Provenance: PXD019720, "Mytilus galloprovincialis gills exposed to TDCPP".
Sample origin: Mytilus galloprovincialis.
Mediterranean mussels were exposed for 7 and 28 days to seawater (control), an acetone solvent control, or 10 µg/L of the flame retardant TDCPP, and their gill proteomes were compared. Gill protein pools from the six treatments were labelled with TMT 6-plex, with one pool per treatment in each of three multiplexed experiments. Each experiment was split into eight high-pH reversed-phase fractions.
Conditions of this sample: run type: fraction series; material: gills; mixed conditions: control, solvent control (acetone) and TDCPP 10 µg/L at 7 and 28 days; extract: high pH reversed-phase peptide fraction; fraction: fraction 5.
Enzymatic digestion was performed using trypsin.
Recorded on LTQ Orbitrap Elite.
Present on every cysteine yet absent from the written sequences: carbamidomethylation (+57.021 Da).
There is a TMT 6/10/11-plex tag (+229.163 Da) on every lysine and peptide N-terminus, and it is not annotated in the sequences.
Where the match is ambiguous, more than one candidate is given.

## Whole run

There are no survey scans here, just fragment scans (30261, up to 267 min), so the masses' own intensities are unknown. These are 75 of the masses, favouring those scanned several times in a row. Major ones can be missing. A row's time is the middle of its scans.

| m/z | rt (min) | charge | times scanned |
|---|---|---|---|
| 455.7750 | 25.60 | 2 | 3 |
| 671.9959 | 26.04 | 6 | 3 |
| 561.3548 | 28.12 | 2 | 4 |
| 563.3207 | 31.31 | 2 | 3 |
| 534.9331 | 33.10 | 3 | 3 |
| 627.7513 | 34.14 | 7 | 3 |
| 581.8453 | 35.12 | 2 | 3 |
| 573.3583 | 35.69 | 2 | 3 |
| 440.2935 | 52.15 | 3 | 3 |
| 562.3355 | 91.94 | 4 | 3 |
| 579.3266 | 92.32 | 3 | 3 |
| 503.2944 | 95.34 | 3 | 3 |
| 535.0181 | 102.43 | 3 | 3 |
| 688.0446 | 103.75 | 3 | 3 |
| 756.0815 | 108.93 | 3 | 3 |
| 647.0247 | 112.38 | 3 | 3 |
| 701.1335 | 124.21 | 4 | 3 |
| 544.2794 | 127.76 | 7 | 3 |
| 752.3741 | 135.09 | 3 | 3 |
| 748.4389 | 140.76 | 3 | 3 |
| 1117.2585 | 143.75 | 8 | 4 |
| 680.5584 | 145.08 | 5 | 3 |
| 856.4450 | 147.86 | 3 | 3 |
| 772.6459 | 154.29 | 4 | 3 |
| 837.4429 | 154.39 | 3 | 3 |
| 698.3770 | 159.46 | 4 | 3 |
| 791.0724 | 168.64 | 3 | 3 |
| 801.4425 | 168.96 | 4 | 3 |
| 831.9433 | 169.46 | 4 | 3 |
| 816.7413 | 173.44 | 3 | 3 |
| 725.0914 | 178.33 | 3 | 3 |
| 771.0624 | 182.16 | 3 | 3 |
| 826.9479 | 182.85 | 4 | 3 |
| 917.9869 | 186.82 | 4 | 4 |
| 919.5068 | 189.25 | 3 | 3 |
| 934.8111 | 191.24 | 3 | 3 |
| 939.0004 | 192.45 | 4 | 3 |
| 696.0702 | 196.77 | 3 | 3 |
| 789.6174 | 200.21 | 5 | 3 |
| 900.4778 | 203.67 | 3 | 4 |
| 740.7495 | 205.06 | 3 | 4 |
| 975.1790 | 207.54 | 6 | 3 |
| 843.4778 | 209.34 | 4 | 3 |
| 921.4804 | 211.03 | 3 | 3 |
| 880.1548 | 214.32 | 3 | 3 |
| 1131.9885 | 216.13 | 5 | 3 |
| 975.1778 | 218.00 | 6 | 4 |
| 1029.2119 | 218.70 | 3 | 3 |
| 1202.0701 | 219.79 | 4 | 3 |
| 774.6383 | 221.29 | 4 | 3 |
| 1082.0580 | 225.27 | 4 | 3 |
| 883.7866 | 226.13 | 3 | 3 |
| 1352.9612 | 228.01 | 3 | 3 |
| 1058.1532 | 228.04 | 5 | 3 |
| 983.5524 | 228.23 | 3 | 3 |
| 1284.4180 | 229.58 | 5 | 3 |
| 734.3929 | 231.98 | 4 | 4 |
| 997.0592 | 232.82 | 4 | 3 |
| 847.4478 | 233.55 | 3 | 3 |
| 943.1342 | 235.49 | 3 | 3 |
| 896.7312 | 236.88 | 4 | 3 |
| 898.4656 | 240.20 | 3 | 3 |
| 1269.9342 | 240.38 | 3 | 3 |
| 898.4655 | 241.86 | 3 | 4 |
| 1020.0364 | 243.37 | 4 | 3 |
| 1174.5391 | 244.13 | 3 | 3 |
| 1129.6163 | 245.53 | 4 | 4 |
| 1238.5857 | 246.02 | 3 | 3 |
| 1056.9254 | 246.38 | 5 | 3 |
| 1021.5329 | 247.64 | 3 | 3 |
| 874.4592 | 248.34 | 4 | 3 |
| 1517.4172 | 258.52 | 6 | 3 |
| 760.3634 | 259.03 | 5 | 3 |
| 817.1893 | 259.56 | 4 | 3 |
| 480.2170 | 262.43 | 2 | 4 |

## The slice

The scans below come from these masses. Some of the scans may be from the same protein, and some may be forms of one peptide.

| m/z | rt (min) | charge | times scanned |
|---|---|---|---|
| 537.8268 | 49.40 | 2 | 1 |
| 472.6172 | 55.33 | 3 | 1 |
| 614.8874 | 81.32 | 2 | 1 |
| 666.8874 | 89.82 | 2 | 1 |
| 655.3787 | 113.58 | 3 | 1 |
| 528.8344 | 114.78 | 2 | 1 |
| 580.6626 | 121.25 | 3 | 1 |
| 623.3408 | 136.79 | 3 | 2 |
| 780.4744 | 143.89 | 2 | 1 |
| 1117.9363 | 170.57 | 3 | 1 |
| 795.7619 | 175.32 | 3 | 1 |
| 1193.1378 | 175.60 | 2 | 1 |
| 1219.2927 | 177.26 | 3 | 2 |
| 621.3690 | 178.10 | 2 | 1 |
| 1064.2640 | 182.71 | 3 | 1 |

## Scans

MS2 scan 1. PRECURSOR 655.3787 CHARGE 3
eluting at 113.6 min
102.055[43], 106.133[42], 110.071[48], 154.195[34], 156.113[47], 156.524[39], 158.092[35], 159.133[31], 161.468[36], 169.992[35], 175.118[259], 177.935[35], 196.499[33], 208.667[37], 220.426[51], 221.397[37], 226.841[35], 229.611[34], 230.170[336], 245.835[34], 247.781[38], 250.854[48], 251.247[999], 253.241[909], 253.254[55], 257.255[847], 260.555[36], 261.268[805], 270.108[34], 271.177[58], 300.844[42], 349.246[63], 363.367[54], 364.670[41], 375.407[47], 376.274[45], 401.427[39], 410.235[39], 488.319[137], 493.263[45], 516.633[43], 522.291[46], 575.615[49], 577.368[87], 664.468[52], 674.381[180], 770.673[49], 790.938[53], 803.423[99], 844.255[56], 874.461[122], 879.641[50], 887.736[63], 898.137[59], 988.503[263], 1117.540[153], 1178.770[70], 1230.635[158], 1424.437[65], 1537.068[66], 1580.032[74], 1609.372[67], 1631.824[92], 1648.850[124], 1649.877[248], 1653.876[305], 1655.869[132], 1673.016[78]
Fragment assignments:
m/z 175.12: y1+ +R
m/z 488.32: y4+ +TVL
m/z 674.38: y6+ +GE
m/z 803.42: y7+ +E
m/z 874.46: y8+ +A
m/z 988.50: y9+ +N
m/z 1117.54: y10+ +E
m/z 1230.64: y11+ +I
m/z 158.09: y1-NH3+
m/z 271.18: y2-NH3+
m/z 349.25: a1+
m/z 102.06: imm E
m/z 230.17: cleaved tag
Best candidate: FKIENAEGETVLR [0.99]
Protein: Phospholipid scramblase (MGAL_10B076445, A0A8B6E707)

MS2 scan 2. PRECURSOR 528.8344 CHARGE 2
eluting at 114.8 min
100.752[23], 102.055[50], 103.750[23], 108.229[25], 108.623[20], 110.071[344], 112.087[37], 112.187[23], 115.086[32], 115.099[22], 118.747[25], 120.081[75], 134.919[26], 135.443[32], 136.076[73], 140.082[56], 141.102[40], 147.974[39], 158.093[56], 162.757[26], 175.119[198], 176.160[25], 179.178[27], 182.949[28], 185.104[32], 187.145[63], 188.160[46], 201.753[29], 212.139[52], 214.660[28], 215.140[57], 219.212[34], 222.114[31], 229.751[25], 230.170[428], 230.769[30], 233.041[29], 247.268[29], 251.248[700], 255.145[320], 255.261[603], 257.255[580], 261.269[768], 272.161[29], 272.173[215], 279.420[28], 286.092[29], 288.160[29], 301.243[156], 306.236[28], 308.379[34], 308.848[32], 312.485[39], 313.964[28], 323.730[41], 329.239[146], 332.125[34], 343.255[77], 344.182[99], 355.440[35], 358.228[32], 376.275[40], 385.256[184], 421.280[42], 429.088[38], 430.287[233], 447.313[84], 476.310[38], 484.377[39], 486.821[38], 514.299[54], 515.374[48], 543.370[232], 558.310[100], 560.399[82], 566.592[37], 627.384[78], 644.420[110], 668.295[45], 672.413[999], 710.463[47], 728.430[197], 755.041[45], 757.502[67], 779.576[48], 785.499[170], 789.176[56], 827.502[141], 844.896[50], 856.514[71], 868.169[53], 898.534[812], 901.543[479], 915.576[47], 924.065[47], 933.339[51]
Fragment assignments:
m/z 175.12: y1+ +R
m/z 272.17: y2+ +P
m/z 385.26: y3+ +I
m/z 514.30: y4+ +E
m/z 627.38: y5+ +I
m/z 728.43: y6+ +T
m/z 329.24: b1+ +V
m/z 430.29: b2+ +T
m/z 543.37: b3+ +I
m/z 672.41: b4+ +E
m/z 785.50: b5+ +I
m/z 158.09: y1-NH3+
m/z 255.15: y2-NH3+
m/z 301.24: a1+
m/z 515.37: a3+
m/z 644.42: a4+
m/z 757.50: a5+
m/z 344.18: int. TIE
m/z 102.06: imm E
m/z 112.09: imm R-NH3
m/z 230.17: cleaved tag
Best candidate: VTIEIPR [0.85]
Protein: PH domain-containing protein (MGAL_10B012484, A0A8B6GK12)

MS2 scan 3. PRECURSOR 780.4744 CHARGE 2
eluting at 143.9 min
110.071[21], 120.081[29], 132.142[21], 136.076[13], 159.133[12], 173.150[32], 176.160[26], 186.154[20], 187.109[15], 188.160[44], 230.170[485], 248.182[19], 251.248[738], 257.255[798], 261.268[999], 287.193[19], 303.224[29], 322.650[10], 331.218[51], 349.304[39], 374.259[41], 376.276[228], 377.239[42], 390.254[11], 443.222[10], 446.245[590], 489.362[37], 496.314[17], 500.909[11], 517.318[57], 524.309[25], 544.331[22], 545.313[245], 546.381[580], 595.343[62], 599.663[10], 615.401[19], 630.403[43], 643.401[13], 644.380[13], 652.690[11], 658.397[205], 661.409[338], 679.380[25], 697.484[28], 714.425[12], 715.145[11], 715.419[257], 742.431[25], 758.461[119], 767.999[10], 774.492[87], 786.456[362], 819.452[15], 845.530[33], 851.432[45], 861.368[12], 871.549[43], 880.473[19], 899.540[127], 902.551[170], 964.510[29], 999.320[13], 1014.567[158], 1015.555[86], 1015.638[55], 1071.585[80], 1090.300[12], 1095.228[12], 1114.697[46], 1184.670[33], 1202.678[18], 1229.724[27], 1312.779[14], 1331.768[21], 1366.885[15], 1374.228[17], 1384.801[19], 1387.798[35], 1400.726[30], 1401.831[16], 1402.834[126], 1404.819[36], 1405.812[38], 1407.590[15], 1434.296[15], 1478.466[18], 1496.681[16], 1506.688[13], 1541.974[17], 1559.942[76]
Fragment assignments:
m/z 376.28: y1+ +K
m/z 489.36: y2+ +I
m/z 546.38: y3+ +G
m/z 661.41: y4+ +N(deam)
m/z 774.49: y5+ +I
m/z 845.53: y6+ +A
m/z 902.55: y7+ +G
m/z 1015.64: y8+ +L
m/z 1114.70: y9+ +V
m/z 1229.72: y10+ +D
m/z 331.22: b1+ +T
m/z 446.25: b2+ +D
m/z 545.31: b3+ +V
m/z 658.40: b4+ +L
m/z 715.42: b5+ +G
m/z 786.46: b6+ +A
m/z 899.54: b7+ +I
m/z 1014.57: b8+ +N(deam)
m/z 1071.59: b9+ +G
m/z 1184.67: b10+ +I
m/z 643.40: y4-H2O+
m/z 644.38: y4-NH3+
m/z 303.22: a1+
m/z 517.32: a3+
m/z 630.40: a4+
m/z 758.46: a6+
m/z 871.55: a7+
m/z 1559.94: p+
m/z 230.17: cleaved tag
Best candidate: TDVLGAIN(deam)GIK [0.99]
Protein: VWFA domain-containing protein (MGAL_10B052808, A0A8B6CB10)

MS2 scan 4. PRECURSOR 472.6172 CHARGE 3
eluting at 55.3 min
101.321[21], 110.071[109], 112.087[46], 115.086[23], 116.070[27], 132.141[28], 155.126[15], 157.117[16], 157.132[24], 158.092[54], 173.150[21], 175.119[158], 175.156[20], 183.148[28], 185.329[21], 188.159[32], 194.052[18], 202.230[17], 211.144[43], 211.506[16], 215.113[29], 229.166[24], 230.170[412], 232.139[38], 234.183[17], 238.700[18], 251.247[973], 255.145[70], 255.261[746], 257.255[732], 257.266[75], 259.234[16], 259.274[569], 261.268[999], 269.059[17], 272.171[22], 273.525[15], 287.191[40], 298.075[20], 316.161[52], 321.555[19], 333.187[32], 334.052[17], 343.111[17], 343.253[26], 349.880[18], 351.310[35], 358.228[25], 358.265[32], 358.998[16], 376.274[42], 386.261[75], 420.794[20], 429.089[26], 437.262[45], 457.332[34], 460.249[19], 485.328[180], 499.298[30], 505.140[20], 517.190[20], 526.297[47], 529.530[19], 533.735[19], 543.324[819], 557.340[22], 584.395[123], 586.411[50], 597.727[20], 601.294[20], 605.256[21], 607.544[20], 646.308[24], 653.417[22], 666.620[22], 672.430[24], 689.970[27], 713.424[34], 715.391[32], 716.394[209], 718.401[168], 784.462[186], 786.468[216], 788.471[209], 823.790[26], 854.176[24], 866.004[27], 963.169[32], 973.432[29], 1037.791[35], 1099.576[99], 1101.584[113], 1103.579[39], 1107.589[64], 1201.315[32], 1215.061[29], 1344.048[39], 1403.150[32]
Fragment assignments:
m/z 175.12: y1+ +R
m/z 232.14: y2+ +G
m/z 333.19: y3+ +T
m/z 543.32: y5+ +PL
m/z 287.19: b1+ +G
m/z 437.26: b4++ +NKD
m/z 158.09: y1-NH3+
m/z 215.11: y2-NH3+
m/z 316.16: y3-NH3+
m/z 526.30: y5-NH3+
m/z 499.30: y7-H2O++
m/z 112.09: imm R-NH3
m/z 230.17: cleaved tag
Best candidate: GNKDPLTGR [0.80]
Protein: GH29D-like beta-sandwich domain-containing protein (MGAL_10B052895, A0A8B6BV77), if the peptide is right

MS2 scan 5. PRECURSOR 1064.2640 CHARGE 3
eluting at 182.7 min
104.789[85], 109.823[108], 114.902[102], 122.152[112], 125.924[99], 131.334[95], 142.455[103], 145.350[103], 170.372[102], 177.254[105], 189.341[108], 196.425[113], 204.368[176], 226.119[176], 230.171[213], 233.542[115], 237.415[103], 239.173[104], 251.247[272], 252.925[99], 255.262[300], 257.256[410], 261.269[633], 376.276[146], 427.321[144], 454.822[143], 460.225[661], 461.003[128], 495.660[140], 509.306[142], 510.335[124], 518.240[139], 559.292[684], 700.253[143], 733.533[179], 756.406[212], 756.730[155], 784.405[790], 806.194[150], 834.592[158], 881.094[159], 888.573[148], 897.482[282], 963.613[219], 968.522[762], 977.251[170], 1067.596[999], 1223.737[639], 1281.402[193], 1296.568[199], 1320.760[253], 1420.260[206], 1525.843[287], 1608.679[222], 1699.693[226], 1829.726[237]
Fragment assignments:
m/z 376.28: y1+ +K
m/z 733.53: y2+ +K
m/z 834.59: y3+ +T
m/z 963.61: y4+ +E
m/z 1223.74: y6+ +PY
m/z 1525.84: y9+ +STN
m/z 460.23: b2+ +DD
m/z 559.29: b3+ +V
m/z 784.41: b5+ +PQ
m/z 897.48: b6+ +I
m/z 968.52: b7+ +A
m/z 1067.60: b8+ +V
m/z 1320.76: y7-NH3+
m/z 756.41: a5+
m/z 226.12: int. PQ
m/z 509.31: int. PQIAV
m/z 230.17: cleaved tag
Best candidate: DDVPQIAVIITDGVSTNPYETKK [0.99]
Protein: VWFA domain-containing protein (MGAL_10B052808, A0A8B6CB10)

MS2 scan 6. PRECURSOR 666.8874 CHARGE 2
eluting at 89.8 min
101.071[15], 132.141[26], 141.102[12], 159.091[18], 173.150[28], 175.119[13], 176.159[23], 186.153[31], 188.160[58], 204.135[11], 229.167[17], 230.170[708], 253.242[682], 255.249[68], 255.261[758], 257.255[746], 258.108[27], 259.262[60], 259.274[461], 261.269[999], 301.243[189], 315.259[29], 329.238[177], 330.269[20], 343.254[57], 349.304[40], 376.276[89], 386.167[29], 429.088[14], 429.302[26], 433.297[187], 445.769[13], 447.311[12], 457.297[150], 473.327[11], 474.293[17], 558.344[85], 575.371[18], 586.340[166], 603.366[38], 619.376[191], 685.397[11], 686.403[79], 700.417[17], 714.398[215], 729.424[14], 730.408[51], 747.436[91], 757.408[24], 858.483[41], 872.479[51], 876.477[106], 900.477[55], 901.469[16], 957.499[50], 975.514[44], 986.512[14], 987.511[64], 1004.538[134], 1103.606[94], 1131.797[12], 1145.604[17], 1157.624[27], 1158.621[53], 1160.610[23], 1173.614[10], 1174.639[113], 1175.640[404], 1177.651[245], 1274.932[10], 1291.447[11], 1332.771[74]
Fragment assignments:
m/z 376.28: y1+ +K
m/z 433.30: y2+ +G
m/z 619.38: y3+ +W
m/z 747.44: y4+ +Q
m/z 876.48: y5+ +E
m/z 1004.54: y6+ +Q
m/z 329.24: b1+ +V
m/z 457.30: b2+ +Q
m/z 586.34: b3+ +E
m/z 714.40: b4+ +Q
m/z 900.48: b5+ +W
m/z 957.50: b6+ +G
m/z 729.42: y4-H2O+
m/z 730.41: y4-NH3+
m/z 987.51: y6-NH3+
m/z 301.24: a1+
m/z 429.30: a2+
m/z 558.34: a3+
m/z 686.40: a4+
m/z 872.48: a5+
m/z 1332.77: p+
m/z 386.17: int. QEQ
m/z 101.07: imm Q
m/z 159.09: imm W
m/z 230.17: cleaved tag
Best candidate: VQEQWGK [0.99]
Protein: Large ribosomal subunit protein eL14 (MGAL_10B086281, A0A8B6G756)

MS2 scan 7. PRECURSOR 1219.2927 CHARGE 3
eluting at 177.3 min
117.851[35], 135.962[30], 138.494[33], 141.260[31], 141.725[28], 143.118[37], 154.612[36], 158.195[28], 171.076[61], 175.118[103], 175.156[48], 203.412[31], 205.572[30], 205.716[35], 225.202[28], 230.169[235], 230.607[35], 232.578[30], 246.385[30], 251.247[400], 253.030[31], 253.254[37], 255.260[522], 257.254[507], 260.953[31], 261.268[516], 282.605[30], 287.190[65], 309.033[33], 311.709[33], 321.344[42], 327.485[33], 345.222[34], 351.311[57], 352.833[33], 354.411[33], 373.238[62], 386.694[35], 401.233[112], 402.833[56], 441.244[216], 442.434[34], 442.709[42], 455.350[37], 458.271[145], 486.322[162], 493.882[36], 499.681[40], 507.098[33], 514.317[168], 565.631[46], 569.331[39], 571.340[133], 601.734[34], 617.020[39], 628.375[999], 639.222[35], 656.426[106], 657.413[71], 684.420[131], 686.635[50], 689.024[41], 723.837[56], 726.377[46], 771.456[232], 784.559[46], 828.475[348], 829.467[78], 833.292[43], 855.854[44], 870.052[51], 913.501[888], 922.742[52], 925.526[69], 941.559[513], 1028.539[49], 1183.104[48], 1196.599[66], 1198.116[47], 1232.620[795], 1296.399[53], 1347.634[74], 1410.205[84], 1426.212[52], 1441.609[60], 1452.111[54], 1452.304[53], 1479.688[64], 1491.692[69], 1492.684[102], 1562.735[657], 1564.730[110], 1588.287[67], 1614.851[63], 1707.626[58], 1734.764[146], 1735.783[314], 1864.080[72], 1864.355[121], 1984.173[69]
Fragment assignments: no assignments
Best candidate: unknown

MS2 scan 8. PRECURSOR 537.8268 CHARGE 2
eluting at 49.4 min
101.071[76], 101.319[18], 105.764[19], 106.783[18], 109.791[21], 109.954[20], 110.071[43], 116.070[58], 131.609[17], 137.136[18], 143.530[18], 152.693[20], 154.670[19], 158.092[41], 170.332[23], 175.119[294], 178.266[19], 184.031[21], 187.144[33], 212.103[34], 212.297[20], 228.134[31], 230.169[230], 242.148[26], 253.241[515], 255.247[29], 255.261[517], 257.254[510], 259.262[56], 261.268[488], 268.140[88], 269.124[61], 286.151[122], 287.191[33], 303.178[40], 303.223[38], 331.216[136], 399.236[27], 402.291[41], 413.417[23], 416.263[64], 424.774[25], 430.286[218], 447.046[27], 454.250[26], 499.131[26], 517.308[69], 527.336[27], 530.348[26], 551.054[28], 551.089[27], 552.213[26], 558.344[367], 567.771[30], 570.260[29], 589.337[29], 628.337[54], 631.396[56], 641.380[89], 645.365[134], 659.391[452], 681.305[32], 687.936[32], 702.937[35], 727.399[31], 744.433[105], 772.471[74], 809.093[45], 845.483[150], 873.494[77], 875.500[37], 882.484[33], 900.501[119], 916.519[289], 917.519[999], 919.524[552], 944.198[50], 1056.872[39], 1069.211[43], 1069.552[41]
Fragment assignments:
m/z 175.12: y1+ +R
m/z 303.18: y2+ +Q
m/z 416.26: y3+ +L
m/z 517.31: y4+ +T
m/z 645.37: y5+ +Q
m/z 744.43: y6+ +V
m/z 331.22: b1+ +T
m/z 430.29: b2+ +V
m/z 558.34: b3+ +Q
m/z 659.39: b4+ +T
m/z 772.47: b5+ +L
m/z 158.09: y1-NH3+
m/z 286.15: y2-NH3+
m/z 399.24: y3-NH3+
m/z 628.34: y5-NH3+
m/z 641.38: b4-H2O+
m/z 303.22: a1+
m/z 402.29: a2+
m/z 530.35: a3+
m/z 631.40: a4+
m/z 101.07: imm Q
m/z 230.17: cleaved tag
Best candidate: TVQTLQR [0.98]
Protein: Tropomyosin (MGAL_10B038529, A0A8B6F512)

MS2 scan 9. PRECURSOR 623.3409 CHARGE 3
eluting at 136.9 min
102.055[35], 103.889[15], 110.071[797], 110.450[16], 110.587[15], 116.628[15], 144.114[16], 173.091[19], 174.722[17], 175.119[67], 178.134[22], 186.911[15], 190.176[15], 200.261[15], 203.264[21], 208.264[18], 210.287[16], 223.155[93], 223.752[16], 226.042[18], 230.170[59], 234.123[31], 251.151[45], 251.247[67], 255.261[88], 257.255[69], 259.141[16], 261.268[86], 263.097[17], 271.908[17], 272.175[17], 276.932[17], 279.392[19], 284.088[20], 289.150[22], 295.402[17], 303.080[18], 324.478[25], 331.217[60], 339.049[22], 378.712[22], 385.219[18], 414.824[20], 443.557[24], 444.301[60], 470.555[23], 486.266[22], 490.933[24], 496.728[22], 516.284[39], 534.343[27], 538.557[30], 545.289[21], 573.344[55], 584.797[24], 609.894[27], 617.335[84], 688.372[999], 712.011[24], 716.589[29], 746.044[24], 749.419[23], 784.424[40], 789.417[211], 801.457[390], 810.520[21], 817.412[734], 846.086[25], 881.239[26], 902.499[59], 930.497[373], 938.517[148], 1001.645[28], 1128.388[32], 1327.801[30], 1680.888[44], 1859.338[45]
Fragment assignments:
m/z 175.12: y1+ +R
m/z 516.28: y4+ +NNL
m/z 617.34: y5+ +T
m/z 801.46: y7+ +IA
m/z 938.52: y8+ +H
m/z 331.22: b1+ +T
m/z 444.30: b2+ +L
m/z 573.34: b3+ +E
m/z 688.37: b4+ +D
m/z 817.41: b5+ +E
m/z 930.50: b6+ +L
m/z 385.22: y3-NH3+
m/z 784.42: y7-NH3+
m/z 789.42: a5+
m/z 902.50: a6+
m/z 173.09: int. AT
m/z 223.16: int. LH-CO
m/z 251.15: int. LH
m/z 102.06: imm E
m/z 110.07: imm H
m/z 230.17: cleaved tag
Best candidate: TLEDELHIATNNLR [0.99]
Protein: Tropomyosin (MGAL_10B038529, A0A8B6F512)

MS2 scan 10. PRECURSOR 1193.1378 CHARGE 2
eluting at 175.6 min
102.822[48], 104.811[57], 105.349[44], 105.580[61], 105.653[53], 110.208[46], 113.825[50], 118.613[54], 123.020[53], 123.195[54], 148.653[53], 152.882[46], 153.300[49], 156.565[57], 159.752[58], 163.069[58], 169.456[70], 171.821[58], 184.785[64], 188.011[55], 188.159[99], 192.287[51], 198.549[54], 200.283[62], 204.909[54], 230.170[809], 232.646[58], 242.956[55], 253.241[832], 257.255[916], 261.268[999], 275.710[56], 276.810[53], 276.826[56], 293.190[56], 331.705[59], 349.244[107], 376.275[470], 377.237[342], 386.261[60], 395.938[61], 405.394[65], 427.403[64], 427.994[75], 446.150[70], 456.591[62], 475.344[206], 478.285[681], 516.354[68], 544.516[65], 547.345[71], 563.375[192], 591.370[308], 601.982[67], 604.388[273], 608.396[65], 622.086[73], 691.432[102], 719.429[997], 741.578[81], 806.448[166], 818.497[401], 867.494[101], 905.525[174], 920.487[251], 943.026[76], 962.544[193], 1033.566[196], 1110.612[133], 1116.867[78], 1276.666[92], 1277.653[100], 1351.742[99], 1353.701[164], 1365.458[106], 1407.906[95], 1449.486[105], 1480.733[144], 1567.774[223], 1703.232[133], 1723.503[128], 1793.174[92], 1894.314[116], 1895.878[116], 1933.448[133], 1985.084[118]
Fragment assignments:
m/z 376.28: y1+ +K
m/z 475.34: y2+ +V
m/z 604.39: y3+ +E
m/z 806.45: y5+ +SD
m/z 920.49: y6+ +N
m/z 1033.57: y7+ +L
m/z 1276.67: y9+ +NE
m/z 1480.73: y11+ +GF
m/z 1567.77: y12+ +S
m/z 377.24: b1+ +F
m/z 478.29: b2+ +T
m/z 591.37: b3+ +I
m/z 719.43: b4+ +Q
m/z 818.50: b5+ +V
m/z 905.53: b6+ +S
m/z 962.54: b7+ +G
m/z 349.24: a1+
m/z 563.38: a3+
m/z 691.43: a4+
m/z 446.15: int. NSDE
m/z 230.17: cleaved tag
Best candidate: FTIQVSGFNELNSDEVK [0.99]
Protein: VWFA domain-containing protein (MGAL_10B052808, A0A8B6CB10)

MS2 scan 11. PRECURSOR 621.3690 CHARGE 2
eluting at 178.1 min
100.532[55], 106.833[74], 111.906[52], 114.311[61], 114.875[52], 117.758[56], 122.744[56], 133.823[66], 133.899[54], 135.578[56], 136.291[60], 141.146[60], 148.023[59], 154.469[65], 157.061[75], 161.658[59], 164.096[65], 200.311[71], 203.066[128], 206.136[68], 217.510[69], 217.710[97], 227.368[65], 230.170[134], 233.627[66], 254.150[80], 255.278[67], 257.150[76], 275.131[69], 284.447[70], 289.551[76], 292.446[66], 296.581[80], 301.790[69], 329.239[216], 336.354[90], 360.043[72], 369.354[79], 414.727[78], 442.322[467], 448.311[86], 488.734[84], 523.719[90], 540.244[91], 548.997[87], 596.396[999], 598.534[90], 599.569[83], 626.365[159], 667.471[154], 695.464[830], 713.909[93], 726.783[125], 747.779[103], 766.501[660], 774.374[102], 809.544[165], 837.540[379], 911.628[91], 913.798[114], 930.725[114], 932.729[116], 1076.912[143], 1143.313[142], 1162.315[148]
Fragment assignments:
m/z 329.24: b1+ +V
m/z 442.32: b2+ +L
m/z 596.40: b4+ +PG
m/z 695.46: b5+ +V
m/z 766.50: b6+ +A
m/z 837.54: b7+ +A
m/z 667.47: a5+
m/z 809.54: a7+
m/z 203.07: int. SD
m/z 254.15: int. PGV
m/z 230.17: cleaved tag
Best candidate: VLPGVAALSDA [0.98]
Protein: Phosphoglycerate kinase (MGAL_10B030257, A0A8B6G107)

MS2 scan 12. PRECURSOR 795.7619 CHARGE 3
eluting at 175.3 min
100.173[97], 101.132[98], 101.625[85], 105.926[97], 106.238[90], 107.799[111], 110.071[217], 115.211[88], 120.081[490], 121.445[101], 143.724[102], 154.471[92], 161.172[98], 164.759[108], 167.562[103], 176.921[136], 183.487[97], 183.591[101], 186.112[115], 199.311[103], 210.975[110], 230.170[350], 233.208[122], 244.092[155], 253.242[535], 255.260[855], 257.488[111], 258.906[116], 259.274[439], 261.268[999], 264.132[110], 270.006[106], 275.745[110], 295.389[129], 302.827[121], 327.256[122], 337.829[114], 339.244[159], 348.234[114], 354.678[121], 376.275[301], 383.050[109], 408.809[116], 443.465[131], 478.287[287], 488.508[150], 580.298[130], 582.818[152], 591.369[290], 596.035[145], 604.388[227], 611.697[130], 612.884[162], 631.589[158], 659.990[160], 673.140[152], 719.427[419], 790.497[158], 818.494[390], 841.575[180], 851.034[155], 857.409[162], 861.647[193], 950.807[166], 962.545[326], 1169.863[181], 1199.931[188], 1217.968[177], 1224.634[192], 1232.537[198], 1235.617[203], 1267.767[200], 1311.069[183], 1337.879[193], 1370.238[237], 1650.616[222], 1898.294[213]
The same neutral mass as scan 10, at another charge and at about the same time. Recurring here: that scan's b2+, b3+, b4+, b5+, b7+, y1+ and y3+.
Fragment assignments:
m/z 376.28: y1+ +K
m/z 604.39: y3+ +EV
m/z 478.29: b2+ +FT
m/z 591.37: b3+ +I
m/z 719.43: b4+ +Q
m/z 818.49: b5+ +V
m/z 962.55: b7+ +SG
m/z 790.50: a5+
m/z 120.08: imm F
m/z 230.17: cleaved tag
Best candidate: FTIQVSGFNELNSDEVK [0.90]
Protein: VWFA domain-containing protein (MGAL_10B052808, A0A8B6CB10)

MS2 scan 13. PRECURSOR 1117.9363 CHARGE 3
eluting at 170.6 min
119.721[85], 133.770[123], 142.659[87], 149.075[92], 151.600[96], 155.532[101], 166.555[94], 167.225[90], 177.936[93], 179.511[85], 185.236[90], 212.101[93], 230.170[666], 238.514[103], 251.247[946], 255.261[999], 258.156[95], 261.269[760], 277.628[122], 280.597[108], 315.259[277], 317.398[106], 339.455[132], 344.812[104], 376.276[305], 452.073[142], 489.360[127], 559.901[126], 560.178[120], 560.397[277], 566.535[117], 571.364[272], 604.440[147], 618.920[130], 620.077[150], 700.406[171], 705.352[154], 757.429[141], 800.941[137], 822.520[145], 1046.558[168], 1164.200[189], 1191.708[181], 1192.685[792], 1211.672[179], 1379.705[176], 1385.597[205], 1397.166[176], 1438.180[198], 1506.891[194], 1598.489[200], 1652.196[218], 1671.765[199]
Fragment assignments:
m/z 376.28: y1+ +K
m/z 489.36: y2+ +I
m/z 560.40: y3+ +A
m/z 822.52: y5+ +YV
m/z 1192.69: y8+ +PCI
m/z 571.36: b3+ +LID
m/z 700.41: b4+ +E
m/z 757.43: b5+ +G
m/z 315.26: a1+
m/z 230.17: cleaved tag
Best candidate: LIDEGANAECTNKDGLPCIYVAIK [0.90]
Protein: GH29D-like beta-sandwich domain-containing protein (MGAL_10B052895, A0A8B6BV77)

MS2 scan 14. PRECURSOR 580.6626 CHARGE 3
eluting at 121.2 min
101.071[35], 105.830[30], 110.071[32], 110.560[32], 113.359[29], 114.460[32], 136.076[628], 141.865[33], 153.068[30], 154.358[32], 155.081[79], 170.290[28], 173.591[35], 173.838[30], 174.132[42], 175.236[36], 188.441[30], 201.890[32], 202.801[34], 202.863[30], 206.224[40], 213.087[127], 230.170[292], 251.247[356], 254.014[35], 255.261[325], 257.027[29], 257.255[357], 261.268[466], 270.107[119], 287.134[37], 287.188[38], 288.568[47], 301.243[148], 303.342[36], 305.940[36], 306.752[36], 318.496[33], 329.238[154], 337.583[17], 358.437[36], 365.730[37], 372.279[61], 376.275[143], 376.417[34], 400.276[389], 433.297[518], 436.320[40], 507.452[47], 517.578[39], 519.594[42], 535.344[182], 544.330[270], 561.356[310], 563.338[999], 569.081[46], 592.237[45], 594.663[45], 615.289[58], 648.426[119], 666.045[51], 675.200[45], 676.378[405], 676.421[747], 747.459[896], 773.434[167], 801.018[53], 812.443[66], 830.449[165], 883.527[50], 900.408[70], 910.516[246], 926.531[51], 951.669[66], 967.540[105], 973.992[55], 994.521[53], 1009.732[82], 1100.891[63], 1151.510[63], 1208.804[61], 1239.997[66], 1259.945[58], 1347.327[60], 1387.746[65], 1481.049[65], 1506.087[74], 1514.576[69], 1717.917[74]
Fragment assignments:
m/z 376.28: y1+ +K
m/z 433.30: y2+ +G
m/z 561.36: y3+ +Q
m/z 676.38: y4+ +D
m/z 773.43: y5+ +P
m/z 830.45: y6+ +G
m/z 329.24: b1+ +V
m/z 400.28: b2+ +A
m/z 563.34: b3+ +Y
m/z 676.42: b4+ +I
m/z 747.46: b5+ +A
m/z 910.52: b6+ +Y
m/z 967.54: b7+ +G
m/z 544.33: y3-NH3+
m/z 812.44: y6-H2O+
m/z 301.24: a1+
m/z 372.28: a2+
m/z 535.34: a3+
m/z 648.43: a4+
m/z 155.08: int. GP
m/z 213.09: int. PD
m/z 270.11: int. GPD
m/z 101.07: imm Q
m/z 136.08: imm Y
m/z 230.17: cleaved tag
Best candidate: VAYIAYGPDQGK [0.99]
Protein: Large ribosomal subunit protein eL14 (MGAL_10B086281, A0A8B6G756)

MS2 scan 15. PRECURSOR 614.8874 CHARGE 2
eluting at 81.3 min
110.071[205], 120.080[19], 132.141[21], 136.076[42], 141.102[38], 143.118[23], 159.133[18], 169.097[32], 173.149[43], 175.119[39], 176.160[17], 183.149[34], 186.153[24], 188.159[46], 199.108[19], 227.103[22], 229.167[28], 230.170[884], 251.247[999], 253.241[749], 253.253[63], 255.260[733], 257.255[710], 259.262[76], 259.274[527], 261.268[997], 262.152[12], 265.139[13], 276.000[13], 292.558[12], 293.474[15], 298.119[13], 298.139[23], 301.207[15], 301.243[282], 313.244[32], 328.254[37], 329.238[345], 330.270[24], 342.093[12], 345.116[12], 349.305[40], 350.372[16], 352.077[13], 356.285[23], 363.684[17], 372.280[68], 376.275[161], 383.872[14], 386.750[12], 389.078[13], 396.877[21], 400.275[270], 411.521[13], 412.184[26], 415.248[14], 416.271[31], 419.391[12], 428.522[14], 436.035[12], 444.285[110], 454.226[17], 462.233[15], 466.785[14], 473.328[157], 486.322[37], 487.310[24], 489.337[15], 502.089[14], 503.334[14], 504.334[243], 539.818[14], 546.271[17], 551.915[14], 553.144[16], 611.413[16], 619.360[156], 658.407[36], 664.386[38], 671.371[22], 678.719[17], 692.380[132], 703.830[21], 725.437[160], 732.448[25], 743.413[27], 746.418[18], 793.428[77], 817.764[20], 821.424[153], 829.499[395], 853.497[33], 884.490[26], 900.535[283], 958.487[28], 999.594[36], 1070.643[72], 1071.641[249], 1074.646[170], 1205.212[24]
Fragment assignments:
m/z 376.28: y1+ +K
m/z 504.33: y2+ +Q
m/z 619.36: y3+ +D
m/z 732.45: y4+ +I
m/z 829.50: y5+ +P
m/z 415.25: y5++
m/z 900.54: y6+ +A
m/z 329.24: b1+ +V
m/z 400.28: b2+ +A
m/z 725.44: b5+ +PID
m/z 853.50: b6+ +Q
m/z 486.32: y2-H2O+
m/z 487.31: y2-NH3+
m/z 301.24: a1+
m/z 372.28: a2+
m/z 454.23: int. PIDQ
m/z 230.17: cleaved tag
Best candidate: VAPIDQK [0.98]
Protein: GH29D-like beta-sandwich domain-containing protein (MGAL_10B052895, A0A8B6BV77)

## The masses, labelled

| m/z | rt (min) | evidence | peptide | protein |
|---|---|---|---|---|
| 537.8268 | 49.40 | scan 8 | TVQTLQR | Tropomyosin (A0A8B6F512) |
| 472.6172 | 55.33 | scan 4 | GNKDPLTGR (uncertain) | GH29D-like beta-sandwich domain-containing protein (A0A8B6BV77), if the peptide is right |
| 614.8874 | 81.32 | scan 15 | VAPIDQK | GH29D-like beta-sandwich domain-containing protein (A0A8B6BV77) |
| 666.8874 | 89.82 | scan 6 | VQEQWGK | Large ribosomal subunit protein eL14 (A0A8B6G756) |
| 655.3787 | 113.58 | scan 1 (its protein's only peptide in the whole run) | FKIENAEGETVLR | Phospholipid scramblase (A0A8B6E707) (rests on one peptide) |
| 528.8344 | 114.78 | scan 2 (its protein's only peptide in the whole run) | VTIEIPR | PH domain-containing protein (A0A8B6GK12) (rests on one peptide) |
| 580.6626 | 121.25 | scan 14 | VAYIAYGPDQGK | Large ribosomal subunit protein eL14 (A0A8B6G756) |
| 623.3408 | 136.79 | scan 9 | TLEDELHIATNNLR | Tropomyosin (A0A8B6F512) |
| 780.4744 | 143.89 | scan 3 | TDVLGAIN(deam)GIK | VWFA domain-containing protein (A0A8B6CB10) |
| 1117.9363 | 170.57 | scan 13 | LIDEGANAECTNKDGLPCIYVAIK | GH29D-like beta-sandwich domain-containing protein (A0A8B6BV77) |
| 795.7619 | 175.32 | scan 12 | FTIQVSGFNELNSDEVK | VWFA domain-containing protein (A0A8B6CB10) |
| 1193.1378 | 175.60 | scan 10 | FTIQVSGFNELNSDEVK | VWFA domain-containing protein (A0A8B6CB10) |
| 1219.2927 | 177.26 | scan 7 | no label | - |
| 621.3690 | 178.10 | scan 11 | VLPGVAALSDA | Phosphoglycerate kinase (A0A8B6G107) |
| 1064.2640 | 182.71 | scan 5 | DDVPQIAVIITDGVSTNPYETKK | VWFA domain-containing protein (A0A8B6CB10) |

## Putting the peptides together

- Scans 3, 5, 10 and 12: 3 peptides of VWFA domain-containing protein (MGAL_10B052808, A0A8B6CB10). These scans cover residues 98-108, 207-223 and 361-383 of its 443 residues.
- Scans 6 and 14: 2 peptides of Large ribosomal subunit protein eL14 (MGAL_10B086281, A0A8B6G756). These scans cover residues 25-36 and 95-101 of its 164 residues.
- Scans 8 and 9: 2 peptides of Tropomyosin (MGAL_10B038529, A0A8B6F512). These scans cover residues 192-205 and 245-251 of its 284 residues.
- Scans 13 and 15: 2 peptides of GH29D-like beta-sandwich domain-containing protein (MGAL_10B052895, A0A8B6BV77). These scans cover residues 507-513 and 532-555 of its 655 residues. Scan 4 may belong here too.